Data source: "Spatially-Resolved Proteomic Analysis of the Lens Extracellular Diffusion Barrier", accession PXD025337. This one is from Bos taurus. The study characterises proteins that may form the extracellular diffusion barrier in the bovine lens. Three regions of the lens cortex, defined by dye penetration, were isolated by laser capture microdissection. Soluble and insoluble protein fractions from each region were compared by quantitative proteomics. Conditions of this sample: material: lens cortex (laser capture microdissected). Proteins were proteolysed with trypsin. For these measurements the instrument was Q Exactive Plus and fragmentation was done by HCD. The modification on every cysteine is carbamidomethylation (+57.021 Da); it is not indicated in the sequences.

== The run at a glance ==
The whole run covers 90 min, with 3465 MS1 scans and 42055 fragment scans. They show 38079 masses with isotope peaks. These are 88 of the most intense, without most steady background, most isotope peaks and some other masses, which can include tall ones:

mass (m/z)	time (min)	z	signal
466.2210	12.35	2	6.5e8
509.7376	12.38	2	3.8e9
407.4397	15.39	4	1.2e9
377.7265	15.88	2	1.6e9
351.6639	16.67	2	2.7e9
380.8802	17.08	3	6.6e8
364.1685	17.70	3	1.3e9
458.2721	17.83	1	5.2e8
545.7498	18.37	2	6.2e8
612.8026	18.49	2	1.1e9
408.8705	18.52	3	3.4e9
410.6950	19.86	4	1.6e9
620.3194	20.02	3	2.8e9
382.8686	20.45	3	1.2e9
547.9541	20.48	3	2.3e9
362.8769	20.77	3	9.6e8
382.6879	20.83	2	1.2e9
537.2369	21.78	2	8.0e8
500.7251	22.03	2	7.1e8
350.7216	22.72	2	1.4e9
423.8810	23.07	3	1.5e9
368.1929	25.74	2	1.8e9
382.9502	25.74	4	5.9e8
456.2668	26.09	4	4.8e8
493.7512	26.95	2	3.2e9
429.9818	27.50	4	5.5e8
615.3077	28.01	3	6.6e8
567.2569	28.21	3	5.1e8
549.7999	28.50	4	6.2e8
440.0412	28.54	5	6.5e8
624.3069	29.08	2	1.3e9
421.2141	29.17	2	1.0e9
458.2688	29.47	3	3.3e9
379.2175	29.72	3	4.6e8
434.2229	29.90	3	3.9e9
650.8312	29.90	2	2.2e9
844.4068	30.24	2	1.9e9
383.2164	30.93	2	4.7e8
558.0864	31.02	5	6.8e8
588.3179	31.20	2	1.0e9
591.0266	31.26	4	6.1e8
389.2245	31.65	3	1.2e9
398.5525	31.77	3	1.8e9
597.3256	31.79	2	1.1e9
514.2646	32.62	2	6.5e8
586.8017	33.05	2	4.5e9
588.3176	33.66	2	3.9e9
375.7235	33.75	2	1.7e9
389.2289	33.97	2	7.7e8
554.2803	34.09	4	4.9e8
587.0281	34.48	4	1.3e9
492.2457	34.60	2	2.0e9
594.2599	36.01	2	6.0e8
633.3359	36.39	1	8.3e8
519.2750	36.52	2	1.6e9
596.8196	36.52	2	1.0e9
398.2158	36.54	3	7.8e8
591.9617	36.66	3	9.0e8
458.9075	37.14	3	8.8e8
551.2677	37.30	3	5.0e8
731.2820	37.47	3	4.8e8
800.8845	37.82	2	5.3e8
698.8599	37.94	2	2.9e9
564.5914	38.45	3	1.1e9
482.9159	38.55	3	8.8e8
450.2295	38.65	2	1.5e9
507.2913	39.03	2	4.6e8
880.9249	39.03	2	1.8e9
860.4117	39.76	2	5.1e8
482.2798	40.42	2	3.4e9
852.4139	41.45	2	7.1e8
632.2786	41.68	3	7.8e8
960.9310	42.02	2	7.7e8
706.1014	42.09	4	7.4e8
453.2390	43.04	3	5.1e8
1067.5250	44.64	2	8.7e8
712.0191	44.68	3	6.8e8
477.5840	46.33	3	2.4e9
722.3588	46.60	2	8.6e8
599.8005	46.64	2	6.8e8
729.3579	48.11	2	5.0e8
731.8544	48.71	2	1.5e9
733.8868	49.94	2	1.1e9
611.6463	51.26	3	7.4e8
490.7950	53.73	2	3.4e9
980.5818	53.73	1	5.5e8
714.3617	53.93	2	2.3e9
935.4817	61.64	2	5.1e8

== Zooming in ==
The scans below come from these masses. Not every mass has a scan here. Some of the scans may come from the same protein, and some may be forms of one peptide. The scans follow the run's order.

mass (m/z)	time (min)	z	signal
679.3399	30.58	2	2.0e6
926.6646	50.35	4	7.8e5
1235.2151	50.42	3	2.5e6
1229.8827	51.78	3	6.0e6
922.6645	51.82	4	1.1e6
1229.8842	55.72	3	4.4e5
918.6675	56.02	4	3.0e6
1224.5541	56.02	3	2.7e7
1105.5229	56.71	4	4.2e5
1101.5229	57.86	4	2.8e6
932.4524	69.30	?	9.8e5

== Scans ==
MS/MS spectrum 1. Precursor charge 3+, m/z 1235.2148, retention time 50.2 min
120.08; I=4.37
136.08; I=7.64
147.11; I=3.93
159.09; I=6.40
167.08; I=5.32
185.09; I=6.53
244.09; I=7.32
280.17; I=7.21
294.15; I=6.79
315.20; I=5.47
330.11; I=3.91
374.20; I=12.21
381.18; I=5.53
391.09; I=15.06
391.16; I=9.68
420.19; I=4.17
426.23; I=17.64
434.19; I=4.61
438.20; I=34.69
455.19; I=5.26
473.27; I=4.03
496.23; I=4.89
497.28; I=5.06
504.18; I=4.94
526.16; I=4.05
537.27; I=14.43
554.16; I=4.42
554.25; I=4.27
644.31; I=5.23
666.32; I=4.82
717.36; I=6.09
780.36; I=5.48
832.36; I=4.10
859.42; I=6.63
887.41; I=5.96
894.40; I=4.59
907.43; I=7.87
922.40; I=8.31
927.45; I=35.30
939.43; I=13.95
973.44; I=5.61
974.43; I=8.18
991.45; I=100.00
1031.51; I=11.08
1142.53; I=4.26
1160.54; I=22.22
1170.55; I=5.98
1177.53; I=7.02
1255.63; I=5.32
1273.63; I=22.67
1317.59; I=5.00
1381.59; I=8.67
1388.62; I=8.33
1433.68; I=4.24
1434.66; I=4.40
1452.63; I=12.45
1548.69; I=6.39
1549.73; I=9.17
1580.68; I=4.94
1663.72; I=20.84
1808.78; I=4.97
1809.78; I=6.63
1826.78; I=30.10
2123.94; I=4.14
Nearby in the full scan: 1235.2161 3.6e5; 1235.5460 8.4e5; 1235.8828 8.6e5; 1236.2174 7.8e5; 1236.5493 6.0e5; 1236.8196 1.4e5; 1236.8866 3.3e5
Explained peaks: 120.08 [imm F]; 136.08 [imm Y]; 147.11 [y1]; 159.09 [imm W]; 167.08 [internal-PS-H2O]; 185.09 [internal-PS]; 244.09 [b2]; 294.15 [y2]; 374.20 [y4-CH4SO]; 381.18 [y3]; 391.09 [internal-CDD]; 391.16 [b3]; 420.19 [y4-H2O]; 426.23 [internal-PSLQ]; 438.20 [y4]; 455.19 [internal-PNNE]; 473.27 [y5-CH4SO]; 496.23 [y9++]; 504.18 [internal-ICDD]; 537.27 [y5]; 644.31 [internal-PSLQAM(ox)]; 666.32 [y6]; 717.36 [b6]; 780.36 [y7]; 832.36 [b13++]; 894.40 [y8]; 907.43 [y17-CH4SO++]; 927.45 [y9-CH4SO]; 939.43 [y17++]; 973.44 [y9-H2O]; 974.43 [y9-NH3]; 991.45 [y9]; 1031.51 [b8]; 1142.53 [b9-H2O]; 1160.54 [b9]; 1170.55 [y11-CH4SO]; 1177.53 [y10]; 1255.63 [b10-H2O]; 1273.63 [b10]; 1317.59 [y12-CH4SO]; 1381.59 [y12]; 1388.62 [y13-CH4SO]; 1433.68 [b11]; 1452.63 [y13]; 1548.69 [b12]; 1580.68 [y14]; 1663.72 [b13]; 1808.78 [b14-H2O]; 1809.78 [b14-H2O M+1]; 1826.78 [b14]; 2123.94 [b17]
Potential peptides:
1) ENFIGRQWEICDDYPSLQAM(ox)GWPNNEVGSM(ox)K - 0.99

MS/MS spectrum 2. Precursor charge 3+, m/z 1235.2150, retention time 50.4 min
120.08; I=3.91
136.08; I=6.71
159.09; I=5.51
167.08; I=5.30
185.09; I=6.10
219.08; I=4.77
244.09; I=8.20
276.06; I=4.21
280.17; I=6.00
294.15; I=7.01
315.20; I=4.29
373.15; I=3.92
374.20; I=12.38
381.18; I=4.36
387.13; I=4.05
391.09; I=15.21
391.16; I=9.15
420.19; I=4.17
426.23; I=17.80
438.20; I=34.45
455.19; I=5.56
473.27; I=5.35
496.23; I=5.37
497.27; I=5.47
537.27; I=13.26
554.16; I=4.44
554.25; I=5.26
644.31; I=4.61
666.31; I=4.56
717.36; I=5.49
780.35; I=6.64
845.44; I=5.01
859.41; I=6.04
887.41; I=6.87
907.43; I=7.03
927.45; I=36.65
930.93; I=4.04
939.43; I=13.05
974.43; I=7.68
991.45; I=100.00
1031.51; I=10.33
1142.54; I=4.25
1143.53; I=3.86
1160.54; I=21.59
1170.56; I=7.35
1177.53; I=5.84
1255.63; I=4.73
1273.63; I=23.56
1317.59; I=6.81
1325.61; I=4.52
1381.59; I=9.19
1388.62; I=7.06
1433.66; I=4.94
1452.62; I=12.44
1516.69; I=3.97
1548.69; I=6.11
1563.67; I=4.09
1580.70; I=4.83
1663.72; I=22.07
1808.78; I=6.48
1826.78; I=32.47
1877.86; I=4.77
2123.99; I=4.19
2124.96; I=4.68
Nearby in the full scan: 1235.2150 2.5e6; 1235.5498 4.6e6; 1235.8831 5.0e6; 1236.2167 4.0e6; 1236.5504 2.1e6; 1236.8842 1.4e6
The same precursor as scan 1 and at about the same time. Shared peaks include that scan's y7, y9, y9++, y10, y12, y13, y14 and y17++.
Explained peaks: 120.08 [imm F]; 136.08 [imm Y]; 159.09 [imm W]; 167.08 [internal-PS-H2O]; 185.09 [internal-PS]; 219.08 [internal-AM(ox)]; 244.09 [b2]; 276.06 [internal-CD]; 294.15 [y2]; 373.15 [b3-H2O]; 374.20 [y4-CH4SO]; 381.18 [y3]; 391.09 [internal-CDD]; 420.19 [y4-H2O]; 426.23 [internal-PSLQ]; 438.20 [y4]; 455.19 [internal-PNNE]; 473.27 [y5-CH4SO]; 496.23 [y9++]; 497.27 [internal-PSLQA]; 537.27 [y5]; 554.16 [internal-CDDY]; 644.31 [internal-PSLQAM(ox)]; 666.31 [y6]; 717.36 [b6]; 780.35 [y7]; 907.43 [y17-CH4SO++]; 927.45 [y9-CH4SO]; 930.93 [y17-NH3++]; 939.43 [y17++]; 974.43 [y9-NH3]; 991.45 [y9]; 1031.51 [b8]; 1142.54 [b9-H2O]; 1143.53 [b9-NH3]; 1160.54 [b9]; 1170.56 [y11-CH4SO]; 1177.53 [y10]; 1255.63 [b10-H2O]; 1273.63 [b10]; 1317.59 [y12-CH4SO]; 1381.59 [y12]; 1388.62 [y13-CH4SO]; 1433.66 [b11]; 1452.62 [y13]; 1516.69 [y14-CH4SO]; 1548.69 [b12]; 1563.67 [y14-NH3]; 1580.70 [y14]; 1663.72 [b13]; 1808.78 [b14-H2O]; 1826.78 [b14]; 1877.86 [y17]
Potential peptides:
1) ENFIGRQWEICDDYPSLQAM(ox)GWPNNEVGSM(ox)K - 0.99

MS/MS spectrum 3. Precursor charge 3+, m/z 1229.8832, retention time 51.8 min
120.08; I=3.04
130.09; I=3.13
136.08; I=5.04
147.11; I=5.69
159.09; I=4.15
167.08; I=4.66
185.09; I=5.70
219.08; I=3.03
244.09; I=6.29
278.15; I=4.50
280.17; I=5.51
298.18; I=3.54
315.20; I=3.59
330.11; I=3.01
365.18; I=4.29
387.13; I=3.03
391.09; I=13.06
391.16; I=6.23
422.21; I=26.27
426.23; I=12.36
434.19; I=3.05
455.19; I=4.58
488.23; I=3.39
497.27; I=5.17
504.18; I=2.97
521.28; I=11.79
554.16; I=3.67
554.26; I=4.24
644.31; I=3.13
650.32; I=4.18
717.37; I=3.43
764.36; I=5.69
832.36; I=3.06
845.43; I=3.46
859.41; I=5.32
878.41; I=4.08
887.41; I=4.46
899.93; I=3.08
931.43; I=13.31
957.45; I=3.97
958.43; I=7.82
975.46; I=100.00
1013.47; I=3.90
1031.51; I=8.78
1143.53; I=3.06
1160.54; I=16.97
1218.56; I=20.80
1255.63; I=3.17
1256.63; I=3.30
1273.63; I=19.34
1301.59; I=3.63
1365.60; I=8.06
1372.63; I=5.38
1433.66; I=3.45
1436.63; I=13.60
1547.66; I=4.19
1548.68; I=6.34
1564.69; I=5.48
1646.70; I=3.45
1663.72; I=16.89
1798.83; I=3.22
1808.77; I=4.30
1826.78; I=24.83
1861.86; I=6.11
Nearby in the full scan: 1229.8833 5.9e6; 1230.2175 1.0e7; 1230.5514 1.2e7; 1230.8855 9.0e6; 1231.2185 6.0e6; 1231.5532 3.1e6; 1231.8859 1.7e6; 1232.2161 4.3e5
Against scan 1, this peptide measures about 15.99 Da lighter. Recurring here: that scan's b9, b10, b11, b12, b13, b13++, b14 and y1. Shifted by that mass: that scan's y2 to 278.15, y3 to 365.18, y4 to 422.21, y5 to 521.28, y6 to 650.32.
Explained peaks: 120.08 [imm F]; 130.09 [y1-NH3]; 136.08 [imm Y]; 147.11 [y1]; 159.09 [imm W]; 167.08 [internal-PS-H2O]; 185.09 [internal-PS]; 219.08 [internal-AM(ox)]; 244.09 [b2]; 278.15 [y2]; 280.17 [internal-PSL-H2O]; 298.18 [internal-PSL]; 365.18 [y3]; 391.09 [internal-CDD]; 391.16 [b3]; 422.21 [y4]; 426.23 [internal-PSLQ]; 455.19 [internal-PNNE]; 488.23 [y9++]; 497.27 [internal-PSLQA]; 504.18 [internal-ICDD]; 521.28 [y5]; 554.16 [internal-CDDY]; 554.26 [internal-PNNEV]; 644.31 [internal-PSLQAM(ox)]; 650.32 [y6]; 717.37 [b6]; 764.36 [y7]; 832.36 [b13++]; 845.43 [b7]; 878.41 [y8]; 931.43 [y17++]; 957.45 [y9-H2O]; 958.43 [y9-NH3]; 975.46 [y9]; 1031.51 [b8]; 1143.53 [b9-NH3]; 1160.54 [b9]; 1218.56 [y11]; 1255.63 [b10-H2O]; 1256.63 [b10-H2O M+1]; 1273.63 [b10]; 1301.59 [y12-CH4SO]; 1365.60 [y12]; 1372.63 [y13-CH4SO]; 1433.66 [b11]; 1436.63 [y13]; 1547.66 [y14-NH3]; 1548.68 [b12]; 1564.69 [y14]; 1646.70 [b13-NH3]; 1663.72 [b13]; 1808.77 [b14-H2O]; 1826.78 [b14]; 1861.86 [y17]
Potential peptides:
1) ENFIGRQWEICDDYPSLQAM(ox)GWPNNEVGSMK - 0.99

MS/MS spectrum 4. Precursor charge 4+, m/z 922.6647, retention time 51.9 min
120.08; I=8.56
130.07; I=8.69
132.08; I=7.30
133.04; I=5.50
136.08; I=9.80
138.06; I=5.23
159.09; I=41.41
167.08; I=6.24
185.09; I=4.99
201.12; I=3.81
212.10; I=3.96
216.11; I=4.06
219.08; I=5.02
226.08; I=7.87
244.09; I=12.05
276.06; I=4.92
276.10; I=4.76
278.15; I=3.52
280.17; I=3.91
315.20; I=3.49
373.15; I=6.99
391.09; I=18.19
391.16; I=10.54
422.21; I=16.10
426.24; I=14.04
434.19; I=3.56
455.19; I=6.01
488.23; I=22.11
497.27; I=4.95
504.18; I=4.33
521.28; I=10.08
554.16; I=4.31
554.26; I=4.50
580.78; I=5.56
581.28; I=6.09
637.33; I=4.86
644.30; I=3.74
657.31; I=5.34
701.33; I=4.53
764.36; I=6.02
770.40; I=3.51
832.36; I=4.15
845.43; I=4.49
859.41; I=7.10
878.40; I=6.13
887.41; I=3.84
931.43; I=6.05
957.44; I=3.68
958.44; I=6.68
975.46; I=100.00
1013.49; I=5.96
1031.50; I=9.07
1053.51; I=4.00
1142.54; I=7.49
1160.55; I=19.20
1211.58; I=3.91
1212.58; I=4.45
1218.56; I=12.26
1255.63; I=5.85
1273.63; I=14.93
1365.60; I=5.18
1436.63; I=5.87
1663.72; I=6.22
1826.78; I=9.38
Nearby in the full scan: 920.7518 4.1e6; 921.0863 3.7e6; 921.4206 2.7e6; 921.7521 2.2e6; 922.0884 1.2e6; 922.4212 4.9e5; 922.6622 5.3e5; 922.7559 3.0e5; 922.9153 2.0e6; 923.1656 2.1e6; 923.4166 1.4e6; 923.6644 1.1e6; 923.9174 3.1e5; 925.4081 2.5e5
The same neutral mass as scan 3, in a different charge state and at about the same time. The peaks in common include scan 3's y7, y8, y9, y9++, y11, y12, y13 and y17++.
Explained peaks: 120.08 [imm F]; 133.04 [imm C(cam)]; 136.08 [imm Y]; 159.09 [imm W]; 167.08 [internal-PS-H2O]; 185.09 [internal-PS]; 201.12 [internal-SL]; 212.10 [internal-PN]; 219.08 [internal-AM(ox)]; 226.08 [b2-H2O]; 244.09 [b2]; 276.06 [internal-CD]; 276.10 [internal-AM(ox)G]; 278.15 [y2]; 373.15 [b3-H2O]; 391.09 [internal-CDD]; 391.16 [b3]; 422.21 [y4]; 426.24 [internal-PSLQ]; 455.19 [internal-PNNE]; 488.23 [y9++]; 497.27 [internal-PSLQA]; 504.18 [internal-ICDD]; 521.28 [y5]; 554.16 [internal-CDDY]; 554.26 [internal-PNNEV]; 580.78 [b9++]; 581.28 [y10++]; 637.33 [b10++]; 644.30 [internal-PSLQAM(ox)]; 764.36 [y7]; 832.36 [b13++]; 845.43 [b7]; 878.40 [y8]; 931.43 [y17++]; 957.44 [y9-H2O]; 958.44 [y9-NH3]; 975.46 [y9]; 1013.49 [b8-H2O]; 1031.50 [b8]; 1142.54 [b9-H2O]; 1160.55 [b9]; 1218.56 [y11]; 1255.63 [b10-H2O]; 1273.63 [b10]; 1365.60 [y12]; 1436.63 [y13]; 1663.72 [b13]; 1826.78 [b14]
Potential peptides:
1) ENFIGRQWEICDDYPSLQAM(ox)GWPNNEVGSMK - 0.99

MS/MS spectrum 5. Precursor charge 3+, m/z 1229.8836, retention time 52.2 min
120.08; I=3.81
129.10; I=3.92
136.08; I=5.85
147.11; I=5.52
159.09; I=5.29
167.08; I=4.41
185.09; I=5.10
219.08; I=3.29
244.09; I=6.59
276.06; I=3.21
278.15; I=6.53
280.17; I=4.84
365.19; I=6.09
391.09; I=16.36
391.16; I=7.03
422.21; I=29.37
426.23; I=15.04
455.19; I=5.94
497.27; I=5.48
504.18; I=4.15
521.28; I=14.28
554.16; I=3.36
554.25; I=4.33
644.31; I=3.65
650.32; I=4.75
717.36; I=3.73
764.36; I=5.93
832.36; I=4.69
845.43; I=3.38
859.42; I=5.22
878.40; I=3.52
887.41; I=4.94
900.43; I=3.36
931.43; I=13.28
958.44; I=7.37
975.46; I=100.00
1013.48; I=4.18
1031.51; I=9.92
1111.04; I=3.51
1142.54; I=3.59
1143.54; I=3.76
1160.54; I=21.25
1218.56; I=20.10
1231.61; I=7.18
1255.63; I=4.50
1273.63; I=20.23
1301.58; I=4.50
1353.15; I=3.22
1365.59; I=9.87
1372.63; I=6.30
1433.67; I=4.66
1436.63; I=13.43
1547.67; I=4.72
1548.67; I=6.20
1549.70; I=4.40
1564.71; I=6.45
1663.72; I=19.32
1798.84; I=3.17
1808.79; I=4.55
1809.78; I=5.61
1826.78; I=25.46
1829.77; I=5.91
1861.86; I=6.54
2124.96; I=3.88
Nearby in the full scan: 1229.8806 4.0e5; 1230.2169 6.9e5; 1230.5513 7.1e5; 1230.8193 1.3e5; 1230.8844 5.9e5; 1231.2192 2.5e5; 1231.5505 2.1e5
The same neutral mass as scan 4, at another charge and at about the same time. The peaks in common include scan 4's y5, y7, y8, y9, y11, y12, y13 and y17++.
Explained peaks: 120.08 [imm F]; 129.10 [y1-H2O]; 136.08 [imm Y]; 147.11 [y1]; 159.09 [imm W]; 167.08 [internal-PS-H2O]; 185.09 [internal-PS]; 219.08 [internal-AM(ox)]; 244.09 [b2]; 276.06 [internal-CD]; 278.15 [y2]; 365.19 [y3]; 391.09 [internal-CDD]; 391.16 [b3]; 422.21 [y4]; 426.23 [internal-PSLQ]; 455.19 [internal-PNNE]; 497.27 [internal-PSLQA]; 504.18 [internal-ICDD]; 521.28 [y5]; 554.16 [internal-CDDY]; 554.25 [internal-PNNEV]; 644.31 [internal-PSLQAM(ox)]; 650.32 [y6]; 717.36 [b6]; 764.36 [y7]; 832.36 [b13++]; 845.43 [b7]; 878.40 [y8]; 931.43 [y17++]; 958.44 [y9-NH3]; 975.46 [y9]; 1031.51 [b8]; 1142.54 [b9-H2O]; 1143.54 [b9-H2O M+1]; 1160.54 [b9]; 1218.56 [y11]; 1255.63 [b10-H2O]; 1273.63 [b10]; 1365.59 [y12]; 1372.63 [y13-CH4SO]; 1433.67 [b11]; 1436.63 [y13]; 1547.67 [y14-NH3]; 1548.67 [y14-NH3 M+1]; 1663.72 [b13]; 1808.79 [b14-H2O]; 1809.78 [b14-H2O M+1]; 1826.78 [b14]; 1861.86 [y17]
Potential peptides:
1) ENFIGRQWEICDDYPSLQAM(ox)GWPNNEVGSMK - 0.99

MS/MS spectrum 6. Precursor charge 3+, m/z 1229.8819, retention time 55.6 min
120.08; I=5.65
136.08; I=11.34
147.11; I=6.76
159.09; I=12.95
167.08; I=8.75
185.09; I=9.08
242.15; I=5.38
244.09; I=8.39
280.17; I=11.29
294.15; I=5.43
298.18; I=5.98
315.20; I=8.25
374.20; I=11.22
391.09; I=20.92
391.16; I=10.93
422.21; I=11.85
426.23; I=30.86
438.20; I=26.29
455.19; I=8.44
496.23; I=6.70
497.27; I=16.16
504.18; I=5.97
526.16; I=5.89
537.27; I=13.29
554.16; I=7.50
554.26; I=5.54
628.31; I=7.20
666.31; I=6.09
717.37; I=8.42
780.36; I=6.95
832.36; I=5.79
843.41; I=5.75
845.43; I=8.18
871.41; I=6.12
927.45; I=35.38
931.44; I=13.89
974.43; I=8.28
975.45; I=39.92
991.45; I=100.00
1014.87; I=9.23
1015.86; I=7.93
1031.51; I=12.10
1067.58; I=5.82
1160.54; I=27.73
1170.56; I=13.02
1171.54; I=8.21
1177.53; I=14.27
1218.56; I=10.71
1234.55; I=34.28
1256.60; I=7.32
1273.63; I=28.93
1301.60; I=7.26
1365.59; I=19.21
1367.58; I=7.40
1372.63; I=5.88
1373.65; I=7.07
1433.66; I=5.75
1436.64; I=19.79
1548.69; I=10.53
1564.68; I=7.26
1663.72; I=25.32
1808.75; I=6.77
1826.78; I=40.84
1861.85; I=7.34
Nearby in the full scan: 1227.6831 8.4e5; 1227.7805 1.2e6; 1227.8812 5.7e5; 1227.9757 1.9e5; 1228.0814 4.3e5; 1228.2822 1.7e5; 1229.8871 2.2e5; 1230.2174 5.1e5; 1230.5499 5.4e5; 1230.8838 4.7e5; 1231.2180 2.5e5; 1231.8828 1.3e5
The same precursor as scan 3, but 4 min later. A modification may sit on another residue here, which would move the fragments between the two sites. Shared peaks include that scan's b13++, b14, y1, y12, y13, y14, y17 and y17++.
Explained peaks: 120.08 [imm F]; 136.08 [imm Y]; 147.11 [y1]; 159.09 [imm W]; 167.08 [internal-PS-H2O]; 185.09 [internal-PS]; 242.15 [internal-LQ]; 244.09 [b2]; 280.17 [internal-PSL-H2O]; 294.15 [y2]; 298.18 [internal-PSL]; 374.20 [y4-CH4SO]; 391.09 [internal-CDD]; 391.16 [b3]; 426.23 [internal-PSLQ]; 438.20 [y4]; 455.19 [internal-PNNE]; 496.23 [y9++]; 497.27 [internal-PSLQA]; 504.18 [internal-ICDD]; 537.27 [y5]; 554.16 [internal-CDDY]; 554.26 [internal-PNNEV]; 628.31 [b10-H2O++]; 666.31 [y6]; 717.37 [b6]; 780.36 [y7]; 832.36 [b13++]; 845.43 [b7]; 927.45 [y9-CH4SO]; 931.44 [y17++]; 974.43 [y9-NH3]; 991.45 [y9]; 1031.51 [b8]; 1160.54 [b9]; 1170.56 [y11-CH4SO]; 1177.53 [y10]; 1234.55 [y11]; 1256.60 [b10-NH3]; 1273.63 [b10]; 1301.60 [y12-CH4SO]; 1365.59 [y12]; 1372.63 [y13-CH4SO]; 1433.66 [b11]; 1436.64 [y13]; 1548.69 [b12]; 1564.68 [y14]; 1663.72 [b13]; 1808.75 [b14-H2O]; 1826.78 [b14]; 1861.85 [y17]
Potential peptides:
1) ENFIGRQWEICDDYPSLQAMGWPNNEVGSM(ox)K - 0.99

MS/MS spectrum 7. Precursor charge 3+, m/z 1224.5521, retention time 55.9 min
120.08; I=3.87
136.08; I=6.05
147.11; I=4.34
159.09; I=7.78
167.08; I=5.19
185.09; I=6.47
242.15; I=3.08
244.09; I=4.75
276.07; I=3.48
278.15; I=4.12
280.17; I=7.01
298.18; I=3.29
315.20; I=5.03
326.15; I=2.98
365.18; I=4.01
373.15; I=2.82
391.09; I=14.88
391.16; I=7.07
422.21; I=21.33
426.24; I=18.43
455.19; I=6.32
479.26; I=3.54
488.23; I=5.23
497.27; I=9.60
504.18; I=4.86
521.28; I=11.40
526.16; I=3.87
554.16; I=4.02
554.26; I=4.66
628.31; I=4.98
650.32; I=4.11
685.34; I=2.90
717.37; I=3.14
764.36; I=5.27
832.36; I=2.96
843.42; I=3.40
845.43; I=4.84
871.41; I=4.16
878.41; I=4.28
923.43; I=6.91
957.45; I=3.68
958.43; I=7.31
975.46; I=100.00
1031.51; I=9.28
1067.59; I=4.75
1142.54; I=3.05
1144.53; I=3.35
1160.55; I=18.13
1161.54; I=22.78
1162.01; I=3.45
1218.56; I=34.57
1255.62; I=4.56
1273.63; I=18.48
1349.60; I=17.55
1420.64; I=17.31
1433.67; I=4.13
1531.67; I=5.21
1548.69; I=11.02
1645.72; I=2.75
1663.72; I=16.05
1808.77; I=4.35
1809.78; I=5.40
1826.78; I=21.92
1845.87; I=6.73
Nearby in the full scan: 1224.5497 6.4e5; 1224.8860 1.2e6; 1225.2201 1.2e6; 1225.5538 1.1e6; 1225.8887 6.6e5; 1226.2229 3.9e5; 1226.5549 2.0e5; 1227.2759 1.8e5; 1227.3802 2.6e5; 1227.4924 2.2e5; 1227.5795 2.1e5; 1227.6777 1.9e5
Relative to scan 6, this peptide measures about 15.99 Da lighter. Recurring here: that scan's b9, b10, b11, b12, b13, b13++, b14 and y1. Shifted by that mass: scan 6's y2 to 278.15, y4 to 422.21, y5 to 521.28, y6 to 650.32, y7 to 764.36.
Explained peaks: 120.08 [imm F]; 136.08 [imm Y]; 147.11 [y1]; 159.09 [imm W]; 167.08 [internal-PS-H2O]; 185.09 [internal-PS]; 242.15 [internal-LQ]; 244.09 [b2]; 276.07 [internal-CD]; 278.15 [y2]; 280.17 [internal-PSL-H2O]; 298.18 [internal-PSL]; 326.15 [internal-PNN]; 365.18 [y3]; 373.15 [b3-H2O]; 391.09 [internal-CDD]; 391.16 [b3]; 422.21 [y4]; 426.24 [internal-PSLQ]; 455.19 [internal-PNNE]; 488.23 [y9++]; 497.27 [internal-PSLQA]; 504.18 [internal-ICDD]; 521.28 [y5]; 554.16 [internal-CDDY]; 554.26 [internal-PNNEV]; 628.31 [b10-H2O++]; 650.32 [y6]; 717.37 [b6]; 764.36 [y7]; 832.36 [b13++]; 845.43 [b7]; 878.41 [y8]; 923.43 [y17++]; 957.45 [y9-H2O]; 958.43 [y9-NH3]; 975.46 [y9]; 1031.51 [b8]; 1142.54 [b9-H2O]; 1160.55 [b9]; 1161.54 [y10]; 1218.56 [y11]; 1255.62 [b10-H2O]; 1273.63 [b10]; 1349.60 [y12]; 1420.64 [y13]; 1433.67 [b11]; 1531.67 [b12-NH3]; 1548.69 [b12]; 1645.72 [b13-H2O]; 1663.72 [b13]; 1808.77 [b14-H2O]; 1809.78 [b14-H2O M+1]; 1826.78 [b14]; 1845.87 [y17]
Potential peptides:
1) ENFIGRQWEICDDYPSLQAMGWPNNEVGSMK - 0.99

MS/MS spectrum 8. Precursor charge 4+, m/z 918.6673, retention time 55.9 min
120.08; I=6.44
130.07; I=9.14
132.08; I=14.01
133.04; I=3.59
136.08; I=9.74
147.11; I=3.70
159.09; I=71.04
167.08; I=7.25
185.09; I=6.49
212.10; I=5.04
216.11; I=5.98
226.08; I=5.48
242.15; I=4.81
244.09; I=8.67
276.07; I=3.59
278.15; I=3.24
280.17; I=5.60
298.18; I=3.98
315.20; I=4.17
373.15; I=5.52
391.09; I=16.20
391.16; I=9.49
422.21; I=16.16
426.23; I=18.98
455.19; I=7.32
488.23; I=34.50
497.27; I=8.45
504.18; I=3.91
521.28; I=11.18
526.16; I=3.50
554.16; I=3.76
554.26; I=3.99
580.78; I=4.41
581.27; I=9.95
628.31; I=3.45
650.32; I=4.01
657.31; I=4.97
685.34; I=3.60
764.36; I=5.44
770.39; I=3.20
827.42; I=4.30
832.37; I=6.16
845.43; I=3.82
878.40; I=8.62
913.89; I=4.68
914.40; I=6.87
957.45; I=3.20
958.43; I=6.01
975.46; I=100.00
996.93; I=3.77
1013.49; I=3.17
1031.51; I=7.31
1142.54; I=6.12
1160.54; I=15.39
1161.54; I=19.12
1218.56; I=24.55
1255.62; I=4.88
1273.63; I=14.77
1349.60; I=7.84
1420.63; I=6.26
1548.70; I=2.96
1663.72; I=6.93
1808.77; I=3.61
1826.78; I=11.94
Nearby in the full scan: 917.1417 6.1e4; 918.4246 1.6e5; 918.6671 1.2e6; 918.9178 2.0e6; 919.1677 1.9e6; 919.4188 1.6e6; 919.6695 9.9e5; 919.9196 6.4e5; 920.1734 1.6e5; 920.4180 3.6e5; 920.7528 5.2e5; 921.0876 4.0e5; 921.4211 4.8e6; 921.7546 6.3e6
Same neutral mass as scan 7, at another charge and at about the same time. Shared peaks include that scan's y7, y8, y9, y9++, y10, y11, y12 and y13.
Explained peaks: 120.08 [imm F]; 133.04 [imm C(cam)]; 136.08 [imm Y]; 147.11 [y1]; 159.09 [imm W]; 167.08 [internal-PS-H2O]; 185.09 [internal-PS]; 212.10 [internal-PN]; 226.08 [b2-H2O]; 242.15 [internal-LQ]; 276.07 [internal-CD]; 278.15 [y2]; 280.17 [internal-PSL-H2O]; 298.18 [internal-PSL]; 373.15 [b3-H2O]; 391.09 [internal-CDD]; 391.16 [b3]; 422.21 [y4]; 426.23 [internal-PSLQ]; 455.19 [internal-PNNE]; 488.23 [y9++]; 497.27 [internal-PSLQA]; 504.18 [internal-ICDD]; 521.28 [y5]; 554.16 [internal-CDDY]; 554.26 [internal-PNNEV]; 580.78 [b9++]; 581.27 [y10++]; 628.31 [b10-H2O++]; 650.32 [y6]; 764.36 [y7]; 827.42 [b7-H2O]; 832.37 [b13++]; 845.43 [b7]; 878.40 [y8]; 913.89 [b14++]; 914.40 [b14++ M+1]; 957.45 [y9-H2O]; 958.43 [y9-NH3]; 975.46 [y9]; 996.93 [b16-H2O++]; 1013.49 [b8-H2O]; 1031.51 [b8]; 1142.54 [b9-H2O]; 1160.54 [b9]; 1161.54 [y10]; 1218.56 [y11]; 1255.62 [b10-H2O]; 1273.63 [b10]; 1349.60 [y12]; 1420.63 [y13]; 1548.70 [b12]; 1663.72 [b13]; 1808.77 [b14-H2O]; 1826.78 [b14]
Potential peptides:
1) ENFIGRQWEICDDYPSLQAMGWPNNEVGSMK - 0.99

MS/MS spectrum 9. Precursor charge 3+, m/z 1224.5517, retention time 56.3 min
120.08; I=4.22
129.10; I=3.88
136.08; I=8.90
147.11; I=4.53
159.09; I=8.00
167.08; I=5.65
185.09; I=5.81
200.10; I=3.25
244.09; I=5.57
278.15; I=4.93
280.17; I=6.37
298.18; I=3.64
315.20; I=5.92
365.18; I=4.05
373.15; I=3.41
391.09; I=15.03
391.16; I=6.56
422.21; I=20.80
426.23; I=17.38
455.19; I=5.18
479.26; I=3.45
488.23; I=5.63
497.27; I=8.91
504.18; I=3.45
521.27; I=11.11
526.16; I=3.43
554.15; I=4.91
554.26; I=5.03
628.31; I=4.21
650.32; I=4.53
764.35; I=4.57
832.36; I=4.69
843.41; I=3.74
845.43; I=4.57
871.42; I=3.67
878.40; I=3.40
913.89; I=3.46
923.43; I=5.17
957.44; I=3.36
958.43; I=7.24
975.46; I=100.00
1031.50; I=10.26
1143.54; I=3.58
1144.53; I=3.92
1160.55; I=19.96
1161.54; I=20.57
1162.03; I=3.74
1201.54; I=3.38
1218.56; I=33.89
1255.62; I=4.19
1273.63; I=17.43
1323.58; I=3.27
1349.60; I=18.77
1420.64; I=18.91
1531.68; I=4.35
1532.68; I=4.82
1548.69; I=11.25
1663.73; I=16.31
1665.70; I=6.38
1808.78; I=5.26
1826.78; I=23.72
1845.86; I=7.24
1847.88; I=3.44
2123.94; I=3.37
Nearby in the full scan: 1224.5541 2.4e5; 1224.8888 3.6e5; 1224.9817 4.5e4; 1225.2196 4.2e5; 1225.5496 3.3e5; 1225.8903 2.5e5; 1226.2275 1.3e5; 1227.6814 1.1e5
Same precursor as scan 7 and at about the same time. Shared peaks include scan 7's y9, y9++, y10, y11, y12, y13, y17 and y17++.
Explained peaks: 120.08 [imm F]; 129.10 [y1-H2O]; 136.08 [imm Y]; 147.11 [y1]; 159.09 [imm W]; 167.08 [internal-PS-H2O]; 185.09 [internal-PS]; 200.10 [internal-QA]; 244.09 [b2]; 278.15 [y2]; 280.17 [internal-PSL-H2O]; 298.18 [internal-PSL]; 365.18 [y3]; 373.15 [b3-H2O]; 391.09 [internal-CDD]; 391.16 [b3]; 422.21 [y4]; 426.23 [internal-PSLQ]; 455.19 [internal-PNNE]; 488.23 [y9++]; 497.27 [internal-PSLQA]; 504.18 [internal-ICDD]; 521.27 [y5]; 554.15 [internal-CDDY]; 554.26 [internal-PNNEV]; 628.31 [b10-H2O++]; 650.32 [y6]; 764.35 [y7]; 832.36 [b13++]; 845.43 [b7]; 878.40 [y8]; 913.89 [b14++]; 923.43 [y17++]; 957.44 [y9-H2O]; 958.43 [y9-NH3]; 975.46 [y9]; 1031.50 [b8]; 1143.54 [b9-NH3]; 1144.53 [y10-NH3]; 1160.55 [b9]; 1161.54 [y10]; 1162.03 [b19++]; 1201.54 [y11-NH3]; 1218.56 [y11]; 1255.62 [b10-H2O]; 1273.63 [b10]; 1349.60 [y12]; 1420.64 [y13]; 1531.68 [b12-NH3]; 1532.68 [b12-NH3 M+1]; 1548.69 [b12]; 1663.73 [b13]; 1808.78 [b14-H2O]; 1826.78 [b14]; 1845.86 [y17]; 2123.94 [b17]
Potential peptides:
1) ENFIGRQWEICDDYPSLQAMGWPNNEVGSMK - 0.99

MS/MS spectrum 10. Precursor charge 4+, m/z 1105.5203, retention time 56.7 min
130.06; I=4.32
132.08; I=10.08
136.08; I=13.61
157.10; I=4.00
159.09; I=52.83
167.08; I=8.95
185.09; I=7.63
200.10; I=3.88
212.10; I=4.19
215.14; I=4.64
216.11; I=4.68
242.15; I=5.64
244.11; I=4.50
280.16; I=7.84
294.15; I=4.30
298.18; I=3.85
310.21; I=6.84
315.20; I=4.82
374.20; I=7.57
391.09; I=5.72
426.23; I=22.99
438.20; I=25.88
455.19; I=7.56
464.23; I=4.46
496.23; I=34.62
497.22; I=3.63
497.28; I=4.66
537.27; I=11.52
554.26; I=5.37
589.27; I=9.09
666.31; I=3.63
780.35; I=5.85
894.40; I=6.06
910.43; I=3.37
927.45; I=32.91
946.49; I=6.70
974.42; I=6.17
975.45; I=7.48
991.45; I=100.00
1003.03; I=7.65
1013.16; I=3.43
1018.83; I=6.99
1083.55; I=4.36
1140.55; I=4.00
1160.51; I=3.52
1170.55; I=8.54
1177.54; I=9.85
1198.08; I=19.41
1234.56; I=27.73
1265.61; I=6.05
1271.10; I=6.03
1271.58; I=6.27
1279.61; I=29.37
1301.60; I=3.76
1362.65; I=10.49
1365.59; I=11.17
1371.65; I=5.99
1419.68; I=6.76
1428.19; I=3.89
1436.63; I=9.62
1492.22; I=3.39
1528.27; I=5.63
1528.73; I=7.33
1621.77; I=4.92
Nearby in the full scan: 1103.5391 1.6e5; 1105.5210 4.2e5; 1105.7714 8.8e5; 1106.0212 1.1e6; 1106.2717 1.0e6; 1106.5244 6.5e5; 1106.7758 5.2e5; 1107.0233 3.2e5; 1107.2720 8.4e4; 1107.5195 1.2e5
Compared with scan 2, the neutral mass is about 715.43 Da heavier. Recurring here: scan 2's y2, y4, y5, y7, y9, y9++ and y10.
Explained peaks: 136.08 [imm Y]; 157.10 [internal-VG]; 159.09 [imm W]; 167.08 [internal-PS-H2O]; 185.09 [internal-PS]; 200.10 [internal-QA]; 212.10 [internal-PN]; 215.14 [b2]; 216.11 [internal-GW-CO]; 242.15 [internal-LQ]; 244.11 [internal-GW]; 280.16 [internal-PSL-H2O]; 294.15 [y2]; 298.18 [internal-PSL]; 310.21 [b3-H2O]; 374.20 [y4-CH4SO]; 391.09 [internal-CDD]; 426.23 [internal-PSLQ]; 438.20 [y4]; 455.19 [internal-PNNE]; 464.23 [y9-CH4SO++]; 496.23 [y9++]; 497.28 [internal-PSLQA]; 537.27 [y5]; 554.26 [internal-PNNEV]; 589.27 [y10++]; 780.35 [y7]; 894.40 [y8]; 927.45 [y9-CH4SO]; 946.49 [b15++]; 974.42 [y9-NH3]; 991.45 [y9]; 1003.03 [b16++]; 1018.83 [b25+++]; 1160.51 [y10-NH3]; 1170.55 [y11-CH4SO]; 1177.54 [y10]; 1198.08 [b19++]; 1234.56 [y11]; 1279.61 [b20++]; 1301.60 [y12-CH4SO]; 1362.65 [b22-H2O++]; 1365.59 [y12]; 1371.65 [b22++]; 1419.68 [b23-NH3++]; 1428.19 [b23++]; 1436.63 [y13]; 1492.22 [b24++]; 1621.77 [b27++]
Potential peptides:
1) ITIFEKENFIGRQWEICDDYPSLQAMGWPNNEVGSM(ox)K - 0.99

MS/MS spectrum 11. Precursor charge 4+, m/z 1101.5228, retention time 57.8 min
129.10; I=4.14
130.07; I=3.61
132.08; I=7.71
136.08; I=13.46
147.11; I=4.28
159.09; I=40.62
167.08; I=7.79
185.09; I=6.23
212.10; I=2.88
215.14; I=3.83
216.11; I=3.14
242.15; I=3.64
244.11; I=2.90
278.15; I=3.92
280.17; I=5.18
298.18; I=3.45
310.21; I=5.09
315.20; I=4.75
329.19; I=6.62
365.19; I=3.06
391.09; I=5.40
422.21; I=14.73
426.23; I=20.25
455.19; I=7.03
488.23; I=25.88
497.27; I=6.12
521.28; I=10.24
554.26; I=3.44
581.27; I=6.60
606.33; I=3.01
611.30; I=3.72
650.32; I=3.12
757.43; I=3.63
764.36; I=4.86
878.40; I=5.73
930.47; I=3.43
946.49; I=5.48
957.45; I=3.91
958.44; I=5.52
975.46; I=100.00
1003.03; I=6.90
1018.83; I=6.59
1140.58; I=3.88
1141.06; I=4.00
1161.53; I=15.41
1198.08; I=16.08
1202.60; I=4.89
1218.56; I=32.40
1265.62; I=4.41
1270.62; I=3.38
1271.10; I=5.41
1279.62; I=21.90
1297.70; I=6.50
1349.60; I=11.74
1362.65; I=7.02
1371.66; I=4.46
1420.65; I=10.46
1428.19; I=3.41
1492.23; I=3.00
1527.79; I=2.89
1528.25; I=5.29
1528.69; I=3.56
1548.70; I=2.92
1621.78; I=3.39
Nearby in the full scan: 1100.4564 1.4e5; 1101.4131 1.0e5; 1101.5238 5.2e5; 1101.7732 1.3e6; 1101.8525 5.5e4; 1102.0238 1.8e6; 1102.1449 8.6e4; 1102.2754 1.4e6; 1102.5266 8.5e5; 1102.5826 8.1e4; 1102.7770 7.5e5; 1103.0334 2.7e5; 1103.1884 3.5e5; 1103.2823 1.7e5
Against scan 10, the neutral mass is about 15.99 Da lighter. Recurring here: that scan's b16++, b19++, b20++, b22++, b23++, b24++, b25+++ and b27++. Moved by the same mass: that scan's y2 to 278.15, y4 to 422.21, y5 to 521.28, y7 to 764.36, y8 to 878.40.
Explained peaks: 129.10 [y1-H2O]; 136.08 [imm Y]; 147.11 [y1]; 159.09 [imm W]; 167.08 [internal-PS-H2O]; 185.09 [internal-PS]; 212.10 [internal-PN]; 215.14 [b2]; 216.11 [internal-GW-CO]; 242.15 [internal-LQ]; 244.11 [internal-GW]; 278.15 [y2]; 280.17 [internal-PSL-H2O]; 298.18 [internal-PSL]; 310.21 [b3-H2O]; 365.19 [y3]; 391.09 [internal-CDD]; 422.21 [y4]; 426.23 [internal-PSLQ]; 455.19 [internal-PNNE]; 488.23 [y9++]; 497.27 [internal-PSLQA]; 521.28 [y5]; 554.26 [internal-PNNEV]; 581.27 [y10++]; 650.32 [y6]; 764.36 [y7]; 878.40 [y8]; 946.49 [b15++]; 957.45 [y9-H2O]; 958.44 [y9-NH3]; 975.46 [y9]; 1003.03 [b16++]; 1018.83 [b25+++]; 1161.53 [y10]; 1198.08 [b19++]; 1218.56 [y11]; 1271.10 [b20-NH3++]; 1279.62 [b20++]; 1349.60 [y12]; 1362.65 [b22-H2O++]; 1371.66 [b22++]; 1420.65 [y13]; 1428.19 [b23++]; 1492.23 [b24++]; 1548.70 [y14]; 1621.78 [b27++]
Potential peptides:
1) ITIFEKENFIGRQWEICDDYPSLQAMGWPNNEVGSMK - 0.99

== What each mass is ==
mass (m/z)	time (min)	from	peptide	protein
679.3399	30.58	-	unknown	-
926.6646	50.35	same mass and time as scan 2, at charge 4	ENFIGRQWEICDDYPSLQAM(ox)GWPNNEVGSM(ox)K	CRYBA1
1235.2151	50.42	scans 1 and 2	ENFIGRQWEICDDYPSLQAM(ox)GWPNNEVGSM(ox)K	CRYBA1
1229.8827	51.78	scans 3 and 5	ENFIGRQWEICDDYPSLQAM(ox)GWPNNEVGSMK	CRYBA1
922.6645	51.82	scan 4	ENFIGRQWEICDDYPSLQAM(ox)GWPNNEVGSMK	CRYBA1
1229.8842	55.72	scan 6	ENFIGRQWEICDDYPSLQAMGWPNNEVGSM(ox)K	CRYBA1
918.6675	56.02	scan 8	ENFIGRQWEICDDYPSLQAMGWPNNEVGSMK	CRYBA1
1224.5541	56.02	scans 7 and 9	ENFIGRQWEICDDYPSLQAMGWPNNEVGSMK	CRYBA1
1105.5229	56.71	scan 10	ITIFEKENFIGRQWEICDDYPSLQAMGWPNNEVGSM(ox)K	CRYBA1
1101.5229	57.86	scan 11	ITIFEKENFIGRQWEICDDYPSLQAMGWPNNEVGSMK	CRYBA1
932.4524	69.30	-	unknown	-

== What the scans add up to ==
- Scans 1, 2, 3, 4, 5, 6, 7, 8, 9, 10 and 11: 2 peptides of Beta-crystallin A3 (CRYBA1, P11843). These scans cover residues 126-162 of its 215 residues.